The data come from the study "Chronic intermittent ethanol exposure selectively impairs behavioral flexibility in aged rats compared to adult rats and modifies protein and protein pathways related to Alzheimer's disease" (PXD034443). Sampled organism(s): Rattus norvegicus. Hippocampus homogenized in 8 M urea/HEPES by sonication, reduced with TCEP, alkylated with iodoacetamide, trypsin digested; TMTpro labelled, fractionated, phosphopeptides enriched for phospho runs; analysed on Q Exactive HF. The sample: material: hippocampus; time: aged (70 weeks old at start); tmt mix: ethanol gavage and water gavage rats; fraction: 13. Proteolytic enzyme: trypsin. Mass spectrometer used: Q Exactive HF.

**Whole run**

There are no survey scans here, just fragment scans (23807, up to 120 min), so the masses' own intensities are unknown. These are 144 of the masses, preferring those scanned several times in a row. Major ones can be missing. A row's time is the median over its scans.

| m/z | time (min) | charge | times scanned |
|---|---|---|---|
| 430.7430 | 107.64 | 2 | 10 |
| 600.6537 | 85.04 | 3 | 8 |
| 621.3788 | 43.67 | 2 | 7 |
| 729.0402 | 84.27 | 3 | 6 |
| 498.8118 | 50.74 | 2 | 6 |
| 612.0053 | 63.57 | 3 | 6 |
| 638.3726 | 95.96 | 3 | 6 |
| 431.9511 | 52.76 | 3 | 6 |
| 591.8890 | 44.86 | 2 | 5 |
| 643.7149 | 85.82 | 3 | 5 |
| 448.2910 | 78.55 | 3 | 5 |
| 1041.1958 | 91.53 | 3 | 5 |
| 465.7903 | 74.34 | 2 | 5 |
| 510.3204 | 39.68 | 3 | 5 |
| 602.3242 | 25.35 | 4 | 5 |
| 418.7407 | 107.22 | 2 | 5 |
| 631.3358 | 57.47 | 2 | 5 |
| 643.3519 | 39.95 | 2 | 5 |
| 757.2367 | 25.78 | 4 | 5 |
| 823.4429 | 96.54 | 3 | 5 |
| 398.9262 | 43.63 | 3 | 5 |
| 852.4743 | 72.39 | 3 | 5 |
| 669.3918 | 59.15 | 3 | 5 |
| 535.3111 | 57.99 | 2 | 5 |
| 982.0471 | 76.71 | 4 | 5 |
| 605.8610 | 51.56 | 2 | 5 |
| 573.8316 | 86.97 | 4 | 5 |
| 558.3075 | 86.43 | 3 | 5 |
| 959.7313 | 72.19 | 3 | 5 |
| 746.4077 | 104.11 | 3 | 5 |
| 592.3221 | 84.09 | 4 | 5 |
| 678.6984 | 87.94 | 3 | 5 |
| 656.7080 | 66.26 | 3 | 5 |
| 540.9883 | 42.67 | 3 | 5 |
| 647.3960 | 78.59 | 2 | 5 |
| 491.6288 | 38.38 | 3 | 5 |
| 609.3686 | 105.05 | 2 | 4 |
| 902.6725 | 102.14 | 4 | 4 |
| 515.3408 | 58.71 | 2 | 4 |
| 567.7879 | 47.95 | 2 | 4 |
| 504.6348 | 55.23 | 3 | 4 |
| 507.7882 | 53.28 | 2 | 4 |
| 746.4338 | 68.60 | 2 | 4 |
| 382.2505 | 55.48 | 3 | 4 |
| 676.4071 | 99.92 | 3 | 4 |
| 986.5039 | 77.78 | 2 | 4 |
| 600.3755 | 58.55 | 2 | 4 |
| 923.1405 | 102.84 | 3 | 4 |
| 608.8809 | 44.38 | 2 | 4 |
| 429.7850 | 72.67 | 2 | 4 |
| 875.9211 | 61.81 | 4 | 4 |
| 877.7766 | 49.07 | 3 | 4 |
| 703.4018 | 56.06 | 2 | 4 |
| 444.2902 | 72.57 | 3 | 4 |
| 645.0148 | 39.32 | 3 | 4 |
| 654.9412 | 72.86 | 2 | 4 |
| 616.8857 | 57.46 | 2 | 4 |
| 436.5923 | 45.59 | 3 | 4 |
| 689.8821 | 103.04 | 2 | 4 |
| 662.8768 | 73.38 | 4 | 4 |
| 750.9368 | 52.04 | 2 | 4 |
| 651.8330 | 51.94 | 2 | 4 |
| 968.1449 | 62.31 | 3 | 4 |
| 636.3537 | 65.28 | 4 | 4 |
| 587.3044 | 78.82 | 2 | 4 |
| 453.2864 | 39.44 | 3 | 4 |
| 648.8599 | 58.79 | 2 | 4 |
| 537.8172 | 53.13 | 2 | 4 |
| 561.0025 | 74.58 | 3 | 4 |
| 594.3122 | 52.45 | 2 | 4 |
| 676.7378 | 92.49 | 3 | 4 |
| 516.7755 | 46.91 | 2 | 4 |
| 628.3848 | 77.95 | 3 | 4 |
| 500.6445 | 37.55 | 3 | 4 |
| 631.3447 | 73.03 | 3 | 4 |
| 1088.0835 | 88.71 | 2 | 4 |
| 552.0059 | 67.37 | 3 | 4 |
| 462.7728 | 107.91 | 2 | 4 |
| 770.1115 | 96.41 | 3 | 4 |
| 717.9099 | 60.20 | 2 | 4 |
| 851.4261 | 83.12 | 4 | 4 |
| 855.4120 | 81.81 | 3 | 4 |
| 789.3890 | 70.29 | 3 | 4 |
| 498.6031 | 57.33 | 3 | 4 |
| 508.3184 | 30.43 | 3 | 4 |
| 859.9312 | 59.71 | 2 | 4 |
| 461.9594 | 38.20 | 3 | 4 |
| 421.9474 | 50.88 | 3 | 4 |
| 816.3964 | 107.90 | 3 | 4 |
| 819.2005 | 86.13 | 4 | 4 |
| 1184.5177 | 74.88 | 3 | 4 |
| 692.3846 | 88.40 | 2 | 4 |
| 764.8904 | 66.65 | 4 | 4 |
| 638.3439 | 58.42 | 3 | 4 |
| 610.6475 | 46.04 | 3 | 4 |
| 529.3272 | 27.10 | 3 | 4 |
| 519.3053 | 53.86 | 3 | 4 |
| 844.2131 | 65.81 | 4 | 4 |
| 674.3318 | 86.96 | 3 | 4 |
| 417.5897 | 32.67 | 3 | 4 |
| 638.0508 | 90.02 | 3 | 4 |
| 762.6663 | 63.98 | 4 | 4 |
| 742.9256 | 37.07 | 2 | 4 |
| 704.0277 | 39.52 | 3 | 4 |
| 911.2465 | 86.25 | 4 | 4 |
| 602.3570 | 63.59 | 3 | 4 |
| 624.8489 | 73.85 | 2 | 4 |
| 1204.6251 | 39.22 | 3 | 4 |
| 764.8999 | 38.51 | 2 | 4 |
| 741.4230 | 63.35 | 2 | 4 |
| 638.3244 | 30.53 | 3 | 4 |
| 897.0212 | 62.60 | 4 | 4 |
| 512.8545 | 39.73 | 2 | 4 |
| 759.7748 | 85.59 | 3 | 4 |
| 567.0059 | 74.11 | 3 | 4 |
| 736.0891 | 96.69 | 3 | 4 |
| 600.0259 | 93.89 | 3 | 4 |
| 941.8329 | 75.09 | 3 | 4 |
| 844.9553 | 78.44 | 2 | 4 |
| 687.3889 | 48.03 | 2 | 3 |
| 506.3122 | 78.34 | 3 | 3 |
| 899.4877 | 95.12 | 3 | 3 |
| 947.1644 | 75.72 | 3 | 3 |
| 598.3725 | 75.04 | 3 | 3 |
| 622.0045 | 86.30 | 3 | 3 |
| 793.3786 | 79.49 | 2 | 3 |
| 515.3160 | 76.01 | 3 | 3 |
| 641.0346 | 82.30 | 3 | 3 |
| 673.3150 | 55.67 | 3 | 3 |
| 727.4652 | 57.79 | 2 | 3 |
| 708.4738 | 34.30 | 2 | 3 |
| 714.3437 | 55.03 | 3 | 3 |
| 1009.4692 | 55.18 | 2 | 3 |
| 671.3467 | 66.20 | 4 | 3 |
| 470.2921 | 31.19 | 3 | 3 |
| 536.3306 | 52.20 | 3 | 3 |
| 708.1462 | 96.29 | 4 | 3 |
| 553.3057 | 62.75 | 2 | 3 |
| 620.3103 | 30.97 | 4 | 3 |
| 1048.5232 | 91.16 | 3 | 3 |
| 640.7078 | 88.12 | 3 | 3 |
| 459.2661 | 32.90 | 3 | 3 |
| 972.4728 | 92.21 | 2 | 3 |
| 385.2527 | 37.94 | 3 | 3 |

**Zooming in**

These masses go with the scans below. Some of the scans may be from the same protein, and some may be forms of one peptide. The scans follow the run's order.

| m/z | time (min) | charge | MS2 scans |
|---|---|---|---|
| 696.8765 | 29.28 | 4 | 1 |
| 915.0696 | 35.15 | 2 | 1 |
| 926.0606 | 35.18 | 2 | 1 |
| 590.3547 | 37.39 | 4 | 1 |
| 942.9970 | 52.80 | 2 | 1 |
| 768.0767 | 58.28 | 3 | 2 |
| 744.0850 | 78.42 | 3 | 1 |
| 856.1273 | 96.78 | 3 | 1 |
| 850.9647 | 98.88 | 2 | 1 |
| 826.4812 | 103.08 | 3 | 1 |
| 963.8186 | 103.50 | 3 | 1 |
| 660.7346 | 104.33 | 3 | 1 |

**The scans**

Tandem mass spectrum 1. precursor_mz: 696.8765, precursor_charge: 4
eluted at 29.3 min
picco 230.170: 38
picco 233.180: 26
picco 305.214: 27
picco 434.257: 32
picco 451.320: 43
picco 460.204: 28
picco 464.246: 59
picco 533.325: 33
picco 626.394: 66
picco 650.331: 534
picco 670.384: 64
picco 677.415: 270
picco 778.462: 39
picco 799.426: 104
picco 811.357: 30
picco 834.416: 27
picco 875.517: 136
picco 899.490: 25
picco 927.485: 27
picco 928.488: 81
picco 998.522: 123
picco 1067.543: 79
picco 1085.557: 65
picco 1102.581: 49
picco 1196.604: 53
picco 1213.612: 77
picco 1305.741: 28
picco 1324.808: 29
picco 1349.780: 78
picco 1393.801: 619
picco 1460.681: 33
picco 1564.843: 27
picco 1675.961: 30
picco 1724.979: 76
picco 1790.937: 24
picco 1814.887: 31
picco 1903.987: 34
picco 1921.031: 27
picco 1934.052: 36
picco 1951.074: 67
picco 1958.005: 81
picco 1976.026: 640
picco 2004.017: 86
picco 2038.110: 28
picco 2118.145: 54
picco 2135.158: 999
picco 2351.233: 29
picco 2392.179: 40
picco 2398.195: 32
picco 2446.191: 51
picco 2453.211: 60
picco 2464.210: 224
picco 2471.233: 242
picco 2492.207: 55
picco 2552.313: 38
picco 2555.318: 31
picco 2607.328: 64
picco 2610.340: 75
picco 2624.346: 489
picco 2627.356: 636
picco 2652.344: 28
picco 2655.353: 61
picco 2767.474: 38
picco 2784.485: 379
Proposed peptide: (+304.21)-ETDPSPEERDK(+304.21)K(+304.21)PQES 90%
Protein: Band 4.1-like protein 1 (Epb41l1, Q9WTP0)
Fragment matches:
460.204 → y4
1324.808 → y6 +K(+304.21)K(+304.21)
1724.979 → y9 +ERD
1951.074 → y11 +PE
2038.110 → y12 +S
2135.158 → y13 +P
2351.233 → y15 +TD
434.257 → b1 +(+304.21)-E
650.331 → b3 +TD
834.416 → b5 +PS
1460.681 → b10
1934.052 → y11-NH3
2118.145 → y13-NH3
2784.485 → p
305.214 → intact tag

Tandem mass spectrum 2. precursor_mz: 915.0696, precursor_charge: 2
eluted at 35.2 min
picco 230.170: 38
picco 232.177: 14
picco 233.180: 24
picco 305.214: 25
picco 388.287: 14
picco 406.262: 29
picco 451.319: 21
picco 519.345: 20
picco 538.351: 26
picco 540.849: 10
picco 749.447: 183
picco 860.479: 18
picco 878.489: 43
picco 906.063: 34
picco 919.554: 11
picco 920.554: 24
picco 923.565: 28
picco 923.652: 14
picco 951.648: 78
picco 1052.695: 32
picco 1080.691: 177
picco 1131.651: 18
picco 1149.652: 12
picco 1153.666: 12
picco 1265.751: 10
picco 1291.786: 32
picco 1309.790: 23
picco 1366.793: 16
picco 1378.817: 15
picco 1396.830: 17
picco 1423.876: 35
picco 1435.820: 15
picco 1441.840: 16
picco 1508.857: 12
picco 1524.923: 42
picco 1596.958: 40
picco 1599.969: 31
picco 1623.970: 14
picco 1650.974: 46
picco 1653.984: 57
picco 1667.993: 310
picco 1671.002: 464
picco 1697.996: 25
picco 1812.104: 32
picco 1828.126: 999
Proposed peptide: (+304.21)-TLK(+304.21)EPNSK(+304.21) 99%
Protein: Band 4.1-like protein 1 (Epb41l1, Q9WTP0)
Fragment matches:
451.319 → y1 +K(+304.21)
538.351 → y2 +S
749.447 → y4 +PN
878.489 → y5 +E
1423.876 → y7 +LK(+304.21)
406.262 → b1 +(+304.21)-T
519.345 → b2 +L
951.648 → b3 +K(+304.21)
1080.691 → b4 +E
540.849 → b4++
1291.786 → b6 +PN
1378.817 → b7 +S
860.479 → y5-H2O
923.652 → a3
1052.695 → a4
906.063 → p-H2O++
305.214 → intact tag

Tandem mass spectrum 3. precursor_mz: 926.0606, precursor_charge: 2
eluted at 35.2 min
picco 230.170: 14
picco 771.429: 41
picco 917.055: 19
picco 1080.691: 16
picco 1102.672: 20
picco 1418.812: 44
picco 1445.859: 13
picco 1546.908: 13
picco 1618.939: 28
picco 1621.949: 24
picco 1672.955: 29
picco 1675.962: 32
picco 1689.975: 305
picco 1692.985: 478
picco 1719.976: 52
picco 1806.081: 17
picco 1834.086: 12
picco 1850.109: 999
Proposed peptide: (+304.21)-TLK(+304.21)EPNSK(+304.21), carrying a sodium ion in place of a proton (+21.982 Da) at an undetermined site 40%
Protein: Band 4.1-like protein 1 (Epb41l1, Q9WTP0), if the peptide is right
Fragment matches:
1445.859 → y7
1102.672 → b4
917.055 → p-H2O++

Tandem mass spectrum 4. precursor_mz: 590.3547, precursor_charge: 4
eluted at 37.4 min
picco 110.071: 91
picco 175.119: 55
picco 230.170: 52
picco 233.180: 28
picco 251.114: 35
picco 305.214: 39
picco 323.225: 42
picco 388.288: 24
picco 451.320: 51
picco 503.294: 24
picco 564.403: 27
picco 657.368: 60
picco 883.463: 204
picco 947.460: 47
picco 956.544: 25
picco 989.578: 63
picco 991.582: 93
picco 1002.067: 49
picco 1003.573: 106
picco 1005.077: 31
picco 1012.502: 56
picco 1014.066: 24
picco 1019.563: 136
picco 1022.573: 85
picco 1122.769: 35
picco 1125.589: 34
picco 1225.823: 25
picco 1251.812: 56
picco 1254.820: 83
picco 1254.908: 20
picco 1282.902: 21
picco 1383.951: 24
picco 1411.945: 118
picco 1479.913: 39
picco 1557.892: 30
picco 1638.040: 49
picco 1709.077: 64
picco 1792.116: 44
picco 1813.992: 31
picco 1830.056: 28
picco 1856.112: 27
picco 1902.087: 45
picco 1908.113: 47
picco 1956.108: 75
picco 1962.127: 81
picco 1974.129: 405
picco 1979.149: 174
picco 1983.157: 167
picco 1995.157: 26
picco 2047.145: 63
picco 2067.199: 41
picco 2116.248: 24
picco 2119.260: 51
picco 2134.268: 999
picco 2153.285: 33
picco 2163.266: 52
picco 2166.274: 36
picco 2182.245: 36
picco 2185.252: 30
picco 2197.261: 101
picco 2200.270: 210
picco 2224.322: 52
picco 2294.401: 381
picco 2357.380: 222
Proposed peptide: (+304.21)-K(+304.21)K(+304.21)IEPEAM(+15.99)LQSR 90%
Protein: Band 4.1-like protein 1 (Epb41l1, Q9WTP0)
Fragment matches:
175.119 → y1 +R
503.294 → y4 +LQS
947.460 → y8
1282.902 → b3 +(+304.21)-K(+304.21)K(+304.21)I
1411.945 → b4 +E
1638.040 → b6 +PE
1709.077 → b7 +A
1856.112 → b8 +M(+15.99)
657.368 → y6-CH4SO
883.463 → y8-CH4SO
1012.502 → y9-CH4SO
1125.589 → y10-CH4SO
1557.892 → y11-CH4SO
1792.116 → b8-CH4SO
2166.274 → b11-H2O
1254.908 → a3
1383.951 → a4
305.214 → intact tag

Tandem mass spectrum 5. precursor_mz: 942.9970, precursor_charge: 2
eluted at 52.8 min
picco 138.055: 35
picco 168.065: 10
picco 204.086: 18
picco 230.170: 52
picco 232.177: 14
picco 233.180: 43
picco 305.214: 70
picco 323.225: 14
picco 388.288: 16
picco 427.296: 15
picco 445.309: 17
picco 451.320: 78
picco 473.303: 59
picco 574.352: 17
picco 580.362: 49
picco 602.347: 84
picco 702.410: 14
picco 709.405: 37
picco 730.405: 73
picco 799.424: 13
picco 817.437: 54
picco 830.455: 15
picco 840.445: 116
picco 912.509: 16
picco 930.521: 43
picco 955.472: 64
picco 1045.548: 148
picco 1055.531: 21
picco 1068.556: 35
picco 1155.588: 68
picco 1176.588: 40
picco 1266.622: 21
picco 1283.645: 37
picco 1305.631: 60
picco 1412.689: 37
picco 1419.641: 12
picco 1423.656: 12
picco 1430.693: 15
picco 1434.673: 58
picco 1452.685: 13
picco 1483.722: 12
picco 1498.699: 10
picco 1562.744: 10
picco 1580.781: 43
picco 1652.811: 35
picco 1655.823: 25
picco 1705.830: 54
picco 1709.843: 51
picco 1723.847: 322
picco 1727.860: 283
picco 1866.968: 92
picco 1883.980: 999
Proposed peptide: (+304.21)-PAEQSLDMEEK(+304.21) 99%
Protein: Band 4.1-like protein 1 (Epb41l1, Q9WTP0)
Fragment matches:
451.320 → y1 +K(+304.21)
580.362 → y2 +E
709.405 → y3 +E
840.445 → y4 +M
955.472 → y5 +D
1068.556 → y6 +L
1155.588 → y7 +S
1283.645 → y8 +Q
1412.689 → y9 +E
1483.722 → y10 +A
473.303 → b2 +(+304.21)-PA
602.347 → b3 +E
730.405 → b4 +Q
817.437 → b5 +S
930.521 → b6 +L
1045.548 → b7 +D
1176.588 → b8 +M
1305.631 → b9 +E
1434.673 → b10 +E
1266.622 → y8-NH3
799.424 → b5-H2O
912.509 → b6-H2O
445.309 → a2
574.352 → a3
702.410 → a4
305.214 → intact tag

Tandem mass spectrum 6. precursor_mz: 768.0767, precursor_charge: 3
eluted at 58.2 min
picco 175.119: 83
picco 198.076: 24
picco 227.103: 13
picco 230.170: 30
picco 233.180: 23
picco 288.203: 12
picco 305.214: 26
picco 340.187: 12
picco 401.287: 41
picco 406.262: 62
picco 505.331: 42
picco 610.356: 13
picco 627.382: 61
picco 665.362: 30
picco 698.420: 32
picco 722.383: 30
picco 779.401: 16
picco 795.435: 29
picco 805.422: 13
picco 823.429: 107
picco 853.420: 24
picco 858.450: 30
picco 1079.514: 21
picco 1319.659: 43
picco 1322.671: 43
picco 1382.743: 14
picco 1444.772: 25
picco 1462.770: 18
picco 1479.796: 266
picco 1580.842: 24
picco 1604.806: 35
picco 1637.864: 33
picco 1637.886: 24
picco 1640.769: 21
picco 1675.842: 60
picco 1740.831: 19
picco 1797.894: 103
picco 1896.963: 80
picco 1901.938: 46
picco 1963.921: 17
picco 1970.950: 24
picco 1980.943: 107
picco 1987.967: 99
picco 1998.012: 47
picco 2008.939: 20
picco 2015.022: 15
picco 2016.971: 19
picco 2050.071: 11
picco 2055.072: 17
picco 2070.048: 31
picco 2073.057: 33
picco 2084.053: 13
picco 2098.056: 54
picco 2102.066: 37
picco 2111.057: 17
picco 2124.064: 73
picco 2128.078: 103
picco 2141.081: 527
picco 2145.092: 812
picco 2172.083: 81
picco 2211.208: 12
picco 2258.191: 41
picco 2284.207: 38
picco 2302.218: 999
Proposed peptide: not identified

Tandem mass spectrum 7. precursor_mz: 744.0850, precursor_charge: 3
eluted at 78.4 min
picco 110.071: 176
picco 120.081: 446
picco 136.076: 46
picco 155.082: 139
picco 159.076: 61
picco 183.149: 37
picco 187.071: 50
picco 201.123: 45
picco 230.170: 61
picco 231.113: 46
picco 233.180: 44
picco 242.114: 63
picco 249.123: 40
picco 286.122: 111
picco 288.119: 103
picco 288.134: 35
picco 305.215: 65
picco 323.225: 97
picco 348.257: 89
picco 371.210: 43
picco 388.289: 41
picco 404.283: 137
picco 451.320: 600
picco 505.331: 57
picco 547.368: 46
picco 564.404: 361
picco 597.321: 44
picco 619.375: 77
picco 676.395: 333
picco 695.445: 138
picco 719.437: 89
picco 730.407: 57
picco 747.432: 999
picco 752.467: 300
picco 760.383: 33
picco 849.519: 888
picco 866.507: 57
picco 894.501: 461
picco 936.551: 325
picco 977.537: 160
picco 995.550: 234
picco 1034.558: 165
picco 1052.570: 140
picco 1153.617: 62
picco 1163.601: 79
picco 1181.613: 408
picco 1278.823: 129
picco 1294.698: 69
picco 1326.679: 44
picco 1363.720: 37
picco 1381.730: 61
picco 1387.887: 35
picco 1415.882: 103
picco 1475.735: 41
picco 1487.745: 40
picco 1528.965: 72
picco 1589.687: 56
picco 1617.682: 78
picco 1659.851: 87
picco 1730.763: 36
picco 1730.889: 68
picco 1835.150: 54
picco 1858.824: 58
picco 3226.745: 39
Proposed peptide: (+304.21)-VTNGAFTGEISPGMIK(+304.21) 99%
Protein: Triosephosphate isomerase (Tpi1, P48500)
Fragment matches:
451.320 → y1 +K(+304.21)
564.404 → y2 +I
695.445 → y3 +M
752.467 → y4 +G
849.519 → y5 +P
936.551 → y6 +S
404.283 → b1 +(+304.21)-V
505.331 → b2 +T
619.375 → b3 +N
676.395 → b4 +G
747.432 → b5 +A
894.501 → b6 +F
995.550 → b7 +T
1052.570 → b8 +G
1181.613 → b9 +E
1294.698 → b10 +I
1381.730 → b11 +S
730.407 → b5-NH3
977.537 → b7-H2O
1034.558 → b8-H2O
1163.601 → b9-H2O
1363.720 → b11-H2O
719.437 → a5
866.507 → a6
1153.617 → a9
155.082 → int(PG)
159.076 → int(TG)
187.071 → int(GE)
201.123 → int(IS)
231.113 → int(FT-H2O)
242.114 → int(SPG)
249.123 → int(FT)
286.122 → int(PGM)
288.119 → int(TGE)
120.081 → imm. F
305.215 → intact tag

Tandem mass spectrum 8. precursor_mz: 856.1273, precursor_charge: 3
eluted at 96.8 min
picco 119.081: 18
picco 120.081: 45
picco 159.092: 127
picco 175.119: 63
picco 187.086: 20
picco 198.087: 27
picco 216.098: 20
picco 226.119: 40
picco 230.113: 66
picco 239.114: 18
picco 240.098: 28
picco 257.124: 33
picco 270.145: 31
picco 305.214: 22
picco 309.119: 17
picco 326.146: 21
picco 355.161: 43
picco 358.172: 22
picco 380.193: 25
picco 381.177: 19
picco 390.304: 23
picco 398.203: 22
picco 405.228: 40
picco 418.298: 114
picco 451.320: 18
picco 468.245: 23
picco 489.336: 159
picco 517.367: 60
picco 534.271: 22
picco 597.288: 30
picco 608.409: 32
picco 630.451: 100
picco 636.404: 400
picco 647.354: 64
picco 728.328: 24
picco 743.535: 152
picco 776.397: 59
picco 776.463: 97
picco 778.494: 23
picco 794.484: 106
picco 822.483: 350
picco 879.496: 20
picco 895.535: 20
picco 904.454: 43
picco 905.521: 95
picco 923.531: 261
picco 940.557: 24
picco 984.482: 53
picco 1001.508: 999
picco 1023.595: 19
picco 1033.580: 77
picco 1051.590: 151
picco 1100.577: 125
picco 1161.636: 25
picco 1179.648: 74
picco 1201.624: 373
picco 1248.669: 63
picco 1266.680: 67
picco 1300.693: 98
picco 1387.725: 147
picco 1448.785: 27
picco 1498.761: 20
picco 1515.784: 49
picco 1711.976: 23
Proposed peptide: (+304.21)-LAFWTQQSVTVPQELEMVR 99%
Protein: Spectrin repeat containing nuclear envelope protein 1 (Syne1, A0ABK0LEP2)
Fragment matches:
175.119 → y1 +R
405.228 → y3 +MV
534.271 → y4 +E
647.354 → y5 +L
776.397 → y6 +E
904.454 → y7 +Q
1001.508 → y8 +P
1100.577 → y9 +V
1201.624 → y10 +T
1300.693 → y11 +V
1387.725 → y12 +S
1515.784 → y13 +Q
418.298 → b1 +(+304.21)-L
489.336 → b2 +A
636.404 → b3 +F
822.483 → b4 +W
923.531 → b5 +T
1051.590 → b6 +Q
1179.648 → b7 +Q
1266.680 → b8 +S
380.193 → y6-NH3++
984.482 → y8-NH3
1498.761 → y13-NH3
905.521 → b5-H2O
1033.580 → b6-H2O
1161.636 → b7-H2O
1248.669 → b8-H2O
1448.785 → b10-H2O
390.304 → a1
608.409 → a3
794.484 → a4
895.535 → a5
1023.595 → a6
198.087 → int(QS-H2O)
216.098 → int(QS)
226.119 → int(PQ)
230.113 → int(TQ)
257.124 → int(QQ)
355.161 → int(PQE)
358.172 → int(TQQ)
468.245 → int(PQEL)
597.288 → int(PQELE)
728.328 → int(PQELEM)
120.081 → imm. F
159.092 → imm. W
305.214 → intact tag

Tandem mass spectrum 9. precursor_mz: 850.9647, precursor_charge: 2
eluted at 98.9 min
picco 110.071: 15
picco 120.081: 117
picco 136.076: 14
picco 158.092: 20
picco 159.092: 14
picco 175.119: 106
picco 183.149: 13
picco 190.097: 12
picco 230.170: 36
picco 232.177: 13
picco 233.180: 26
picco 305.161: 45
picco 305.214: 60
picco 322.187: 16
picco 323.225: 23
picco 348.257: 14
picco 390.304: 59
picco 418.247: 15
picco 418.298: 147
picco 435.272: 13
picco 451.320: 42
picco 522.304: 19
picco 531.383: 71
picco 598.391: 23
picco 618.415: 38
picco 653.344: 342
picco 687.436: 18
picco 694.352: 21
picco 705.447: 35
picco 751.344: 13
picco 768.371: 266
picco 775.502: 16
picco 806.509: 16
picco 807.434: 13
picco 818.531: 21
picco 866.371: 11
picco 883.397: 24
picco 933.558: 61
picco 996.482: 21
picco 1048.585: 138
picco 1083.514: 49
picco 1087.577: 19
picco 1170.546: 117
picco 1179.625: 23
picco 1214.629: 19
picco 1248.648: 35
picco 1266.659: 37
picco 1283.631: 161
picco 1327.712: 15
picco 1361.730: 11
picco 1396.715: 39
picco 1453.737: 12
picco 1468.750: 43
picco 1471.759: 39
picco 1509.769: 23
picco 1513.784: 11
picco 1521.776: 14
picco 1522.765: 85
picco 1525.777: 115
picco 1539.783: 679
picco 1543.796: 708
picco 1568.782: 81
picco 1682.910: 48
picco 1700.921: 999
Proposed peptide: (+304.21)-LLSSLDDMSLFR 99%
Protein: Vacuolar protein sorting 13 homolog A (Vps13a, A0A8I5ZVN0)
Fragment matches:
175.119 → y1 +R
322.187 → y2 +F
435.272 → y3 +L
522.304 → y4 +S
653.344 → y5 +M
768.371 → y6 +D
883.397 → y7 +D
996.482 → y8 +L
1083.514 → y9 +S
1170.546 → y10 +S
1283.631 → y11 +L
418.298 → b1 +(+304.21)-L
531.383 → b2 +L
618.415 → b3 +S
705.447 → b4 +S
818.531 → b5 +L
933.558 → b6 +D
1048.585 → b7 +D
1179.625 → b8 +M
1266.659 → b9 +S
158.092 → y1-NH3
305.161 → y2-NH3
418.247 → y3-NH3
751.344 → y6-NH3
866.371 → y7-NH3
687.436 → b4-H2O
1248.648 → b9-H2O
1361.730 → b10-H2O
390.304 → a1
1700.921 → p
120.081 → imm. F
305.214 → intact tag

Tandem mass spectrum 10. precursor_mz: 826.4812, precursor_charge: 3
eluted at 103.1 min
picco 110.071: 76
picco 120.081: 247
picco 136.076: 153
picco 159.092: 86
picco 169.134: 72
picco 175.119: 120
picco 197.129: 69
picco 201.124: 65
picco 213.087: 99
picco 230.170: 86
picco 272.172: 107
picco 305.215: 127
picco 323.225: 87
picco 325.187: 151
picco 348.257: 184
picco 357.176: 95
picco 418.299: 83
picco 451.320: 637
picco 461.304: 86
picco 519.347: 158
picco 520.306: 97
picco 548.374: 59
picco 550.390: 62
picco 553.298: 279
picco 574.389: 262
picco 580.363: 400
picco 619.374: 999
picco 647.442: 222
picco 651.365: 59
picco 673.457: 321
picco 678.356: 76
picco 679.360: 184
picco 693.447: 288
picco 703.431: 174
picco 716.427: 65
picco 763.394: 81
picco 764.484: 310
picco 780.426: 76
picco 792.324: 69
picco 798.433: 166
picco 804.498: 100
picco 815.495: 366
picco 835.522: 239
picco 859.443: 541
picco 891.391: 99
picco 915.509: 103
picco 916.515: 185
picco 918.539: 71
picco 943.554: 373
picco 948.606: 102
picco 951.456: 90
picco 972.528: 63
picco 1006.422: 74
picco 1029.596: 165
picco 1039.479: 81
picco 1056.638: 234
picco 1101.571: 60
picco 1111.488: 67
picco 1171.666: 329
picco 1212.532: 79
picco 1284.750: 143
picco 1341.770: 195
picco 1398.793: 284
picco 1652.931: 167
Proposed peptide: (+304.21)-SQVPVQLDLGGMLAALEK(+304.21) 99%
Protein: Selenocysteine insertion sequence-binding protein 2 (Secisbp2, Q9QX72)
Fragment matches:
451.320 → y1 +K(+304.21)
580.363 → y2 +E
693.447 → y3 +L
764.484 → y4 +A
835.522 → y5 +A
948.606 → y6 +L
520.306 → b2 +(+304.21)-SQ
619.374 → b3 +V
716.427 → b4 +P
815.495 → b5 +V
943.554 → b6 +Q
1056.638 → b7 +L
1171.666 → b8 +D
1284.750 → b9 +L
1341.770 → b10 +G
1398.793 → b11 +G
169.134 → int(VP-CO)
197.129 → int(VP)
325.187 → int(QVP)
357.176 → int(QLD)
553.298 → int(PVQLD)
305.215 → intact tag

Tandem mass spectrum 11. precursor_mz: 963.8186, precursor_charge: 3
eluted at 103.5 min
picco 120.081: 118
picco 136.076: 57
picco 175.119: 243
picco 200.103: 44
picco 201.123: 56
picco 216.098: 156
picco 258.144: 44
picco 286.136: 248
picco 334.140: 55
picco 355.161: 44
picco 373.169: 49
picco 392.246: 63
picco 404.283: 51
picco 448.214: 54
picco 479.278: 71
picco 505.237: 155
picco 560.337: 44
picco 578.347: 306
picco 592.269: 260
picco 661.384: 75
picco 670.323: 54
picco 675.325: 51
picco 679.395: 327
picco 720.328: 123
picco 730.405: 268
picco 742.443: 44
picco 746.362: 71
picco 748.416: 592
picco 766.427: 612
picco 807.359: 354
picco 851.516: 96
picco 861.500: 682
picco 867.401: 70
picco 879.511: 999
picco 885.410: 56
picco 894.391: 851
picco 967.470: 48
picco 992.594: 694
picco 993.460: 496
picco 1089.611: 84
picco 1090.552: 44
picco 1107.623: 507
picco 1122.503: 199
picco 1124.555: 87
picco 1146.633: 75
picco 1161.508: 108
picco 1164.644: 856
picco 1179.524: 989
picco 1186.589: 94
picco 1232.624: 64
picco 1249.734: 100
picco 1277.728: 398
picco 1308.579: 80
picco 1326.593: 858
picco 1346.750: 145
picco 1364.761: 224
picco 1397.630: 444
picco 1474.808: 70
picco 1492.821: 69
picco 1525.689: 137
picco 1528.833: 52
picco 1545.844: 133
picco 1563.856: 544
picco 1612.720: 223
Proposed peptide: (+304.21)-SSVTSLLDGLSQAFGEVSSQSGGTDR 99%
Protein: Spectrin repeat containing nuclear envelope protein 1 (Syne1, A0ABK0LEP2)
Fragment matches:
175.119 → y1 +R
448.214 → y4 +GTD
505.237 → y5 +G
592.269 → y6 +S
720.328 → y7 +Q
807.359 → y8 +S
894.391 → y9 +S
993.460 → y10 +V
1122.503 → y11 +E
1179.524 → y12 +G
1326.593 → y13 +F
1397.630 → y14 +A
1525.689 → y15 +Q
1612.720 → y16 +S
392.246 → b1 +(+304.21)-S
479.278 → b2 +S
578.347 → b3 +V
679.395 → b4 +T
766.427 → b5 +S
879.511 → b6 +L
992.594 → b7 +L
1107.623 → b8 +D
1164.644 → b9 +G
1277.728 → b10 +L
1364.761 → b11 +S
1492.821 → b12 +Q
1563.856 → b13 +A
216.098 → y4-NH3++
1161.508 → y12-H2O
1308.579 → y13-H2O
560.337 → b3-H2O
661.384 → b4-H2O
748.416 → b5-H2O
861.500 → b6-H2O
1089.611 → b8-H2O
1146.633 → b9-H2O
1346.750 → b11-H2O
1474.808 → b12-H2O
1545.844 → b13-H2O
851.516 → a6
1249.734 → a10
200.103 → int(QA)
201.123 → int(VT)
258.144 → int(GLS)
334.140 → int(FGE)
373.169 → int(DGLS)
120.081 → imm. F

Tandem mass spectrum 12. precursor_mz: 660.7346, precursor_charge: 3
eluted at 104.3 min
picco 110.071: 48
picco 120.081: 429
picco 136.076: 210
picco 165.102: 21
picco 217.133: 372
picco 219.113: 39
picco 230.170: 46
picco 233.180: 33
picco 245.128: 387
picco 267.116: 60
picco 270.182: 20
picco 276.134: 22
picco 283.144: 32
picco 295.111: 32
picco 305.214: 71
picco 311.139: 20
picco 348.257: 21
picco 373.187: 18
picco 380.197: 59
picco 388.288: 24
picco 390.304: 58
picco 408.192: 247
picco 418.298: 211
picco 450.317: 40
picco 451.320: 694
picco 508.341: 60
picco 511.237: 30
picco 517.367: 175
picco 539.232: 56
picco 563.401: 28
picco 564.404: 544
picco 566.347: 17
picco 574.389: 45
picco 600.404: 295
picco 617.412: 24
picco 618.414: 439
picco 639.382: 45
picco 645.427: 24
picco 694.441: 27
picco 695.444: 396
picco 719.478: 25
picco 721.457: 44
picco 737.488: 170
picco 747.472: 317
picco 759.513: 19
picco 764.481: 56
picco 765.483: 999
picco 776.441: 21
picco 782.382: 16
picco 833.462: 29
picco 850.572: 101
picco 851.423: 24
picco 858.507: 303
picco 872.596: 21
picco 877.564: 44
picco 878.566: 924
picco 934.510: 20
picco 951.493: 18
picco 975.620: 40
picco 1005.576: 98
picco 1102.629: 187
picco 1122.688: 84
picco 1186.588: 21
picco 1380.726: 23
Proposed peptide: (+304.21)-IVTFIPFYMIK(+304.21) 99%
Protein: Vacuolar protein sorting 13 homolog A (Vps13a, A0A8I5ZVN0)
Fragment matches:
451.320 → y1 +K(+304.21)
564.404 → y2 +I
695.444 → y3 +M
858.507 → y4 +Y
1005.576 → y5 +F
1102.629 → y6 +P
418.298 → b1 +(+304.21)-I
517.367 → b2 +V
618.414 → b3 +T
765.483 → b4 +F
878.566 → b5 +I
975.620 → b6 +P
1122.688 → b7 +F
600.404 → b3-H2O
747.472 → b4-H2O
390.304 → a1
737.488 → a4
850.572 → a5
217.133 → int(PF-CO)
245.128 → int(PF)
267.116 → int(YM-CO)
283.144 → int(FY-CO)
295.111 → int(YM)
311.139 → int(FY)
408.192 → int(PFY)
539.232 → int(PFYM)
120.081 → imm. F
136.076 → imm. Y
305.214 → intact tag

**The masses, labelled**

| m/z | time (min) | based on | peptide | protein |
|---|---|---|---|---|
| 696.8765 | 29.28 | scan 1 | (+304.21)-ETDPSPEERDK(+304.21)K(+304.21)PQES | Epb41l1 |
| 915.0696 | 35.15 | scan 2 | (+304.21)-TLK(+304.21)EPNSK(+304.21) | Epb41l1 |
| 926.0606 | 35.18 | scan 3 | (+304.21)-TLK(+304.21)EPNSK(+304.21) with a sodium ion in place of a proton (+21.982 Da); the site is not settled (only a guess) | Epb41l1, if the peptide is right |
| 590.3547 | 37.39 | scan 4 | (+304.21)-K(+304.21)K(+304.21)IEPEAM(+15.99)LQSR | Epb41l1 |
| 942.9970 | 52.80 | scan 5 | (+304.21)-PAEQSLDMEEK(+304.21) | Epb41l1 |
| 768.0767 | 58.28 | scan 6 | unassigned | - |
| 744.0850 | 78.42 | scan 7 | (+304.21)-VTNGAFTGEISPGMIK(+304.21) | Tpi1 |
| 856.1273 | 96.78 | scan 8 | (+304.21)-LAFWTQQSVTVPQELEMVR | Syne1 |
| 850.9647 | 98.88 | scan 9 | (+304.21)-LLSSLDDMSLFR | Vps13a |
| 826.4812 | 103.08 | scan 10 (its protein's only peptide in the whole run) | (+304.21)-SQVPVQLDLGGMLAALEK(+304.21) | Secisbp2 (rests on one peptide) |
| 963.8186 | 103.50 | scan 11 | (+304.21)-SSVTSLLDGLSQAFGEVSSQSGGTDR | Syne1 |
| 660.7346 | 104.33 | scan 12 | (+304.21)-IVTFIPFYMIK(+304.21) | Vps13a |

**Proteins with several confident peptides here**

- Scans 1, 2, 4 and 5: 4 peptides of Band 4.1-like protein 1 (Epb41l1, Q9WTP0). These scans cover residues 56-66, 517-524, 708-719 and 864-879 of its 879 residues. Scan 3 may belong here too.
- Scans 8 and 11: 2 peptides of Spectrin repeat containing nuclear envelope protein 1 (Syne1, A0ABK0LEP2). These scans cover residues 6352-6377 and 6821-6839 of its 8820 residues.
- Scans 9 and 12: 2 peptides of Vacuolar protein sorting 13 homolog A (Vps13a, A0A8I5ZVN0). These scans cover residues 553-564 and 2301-2311 of its 3456 residues.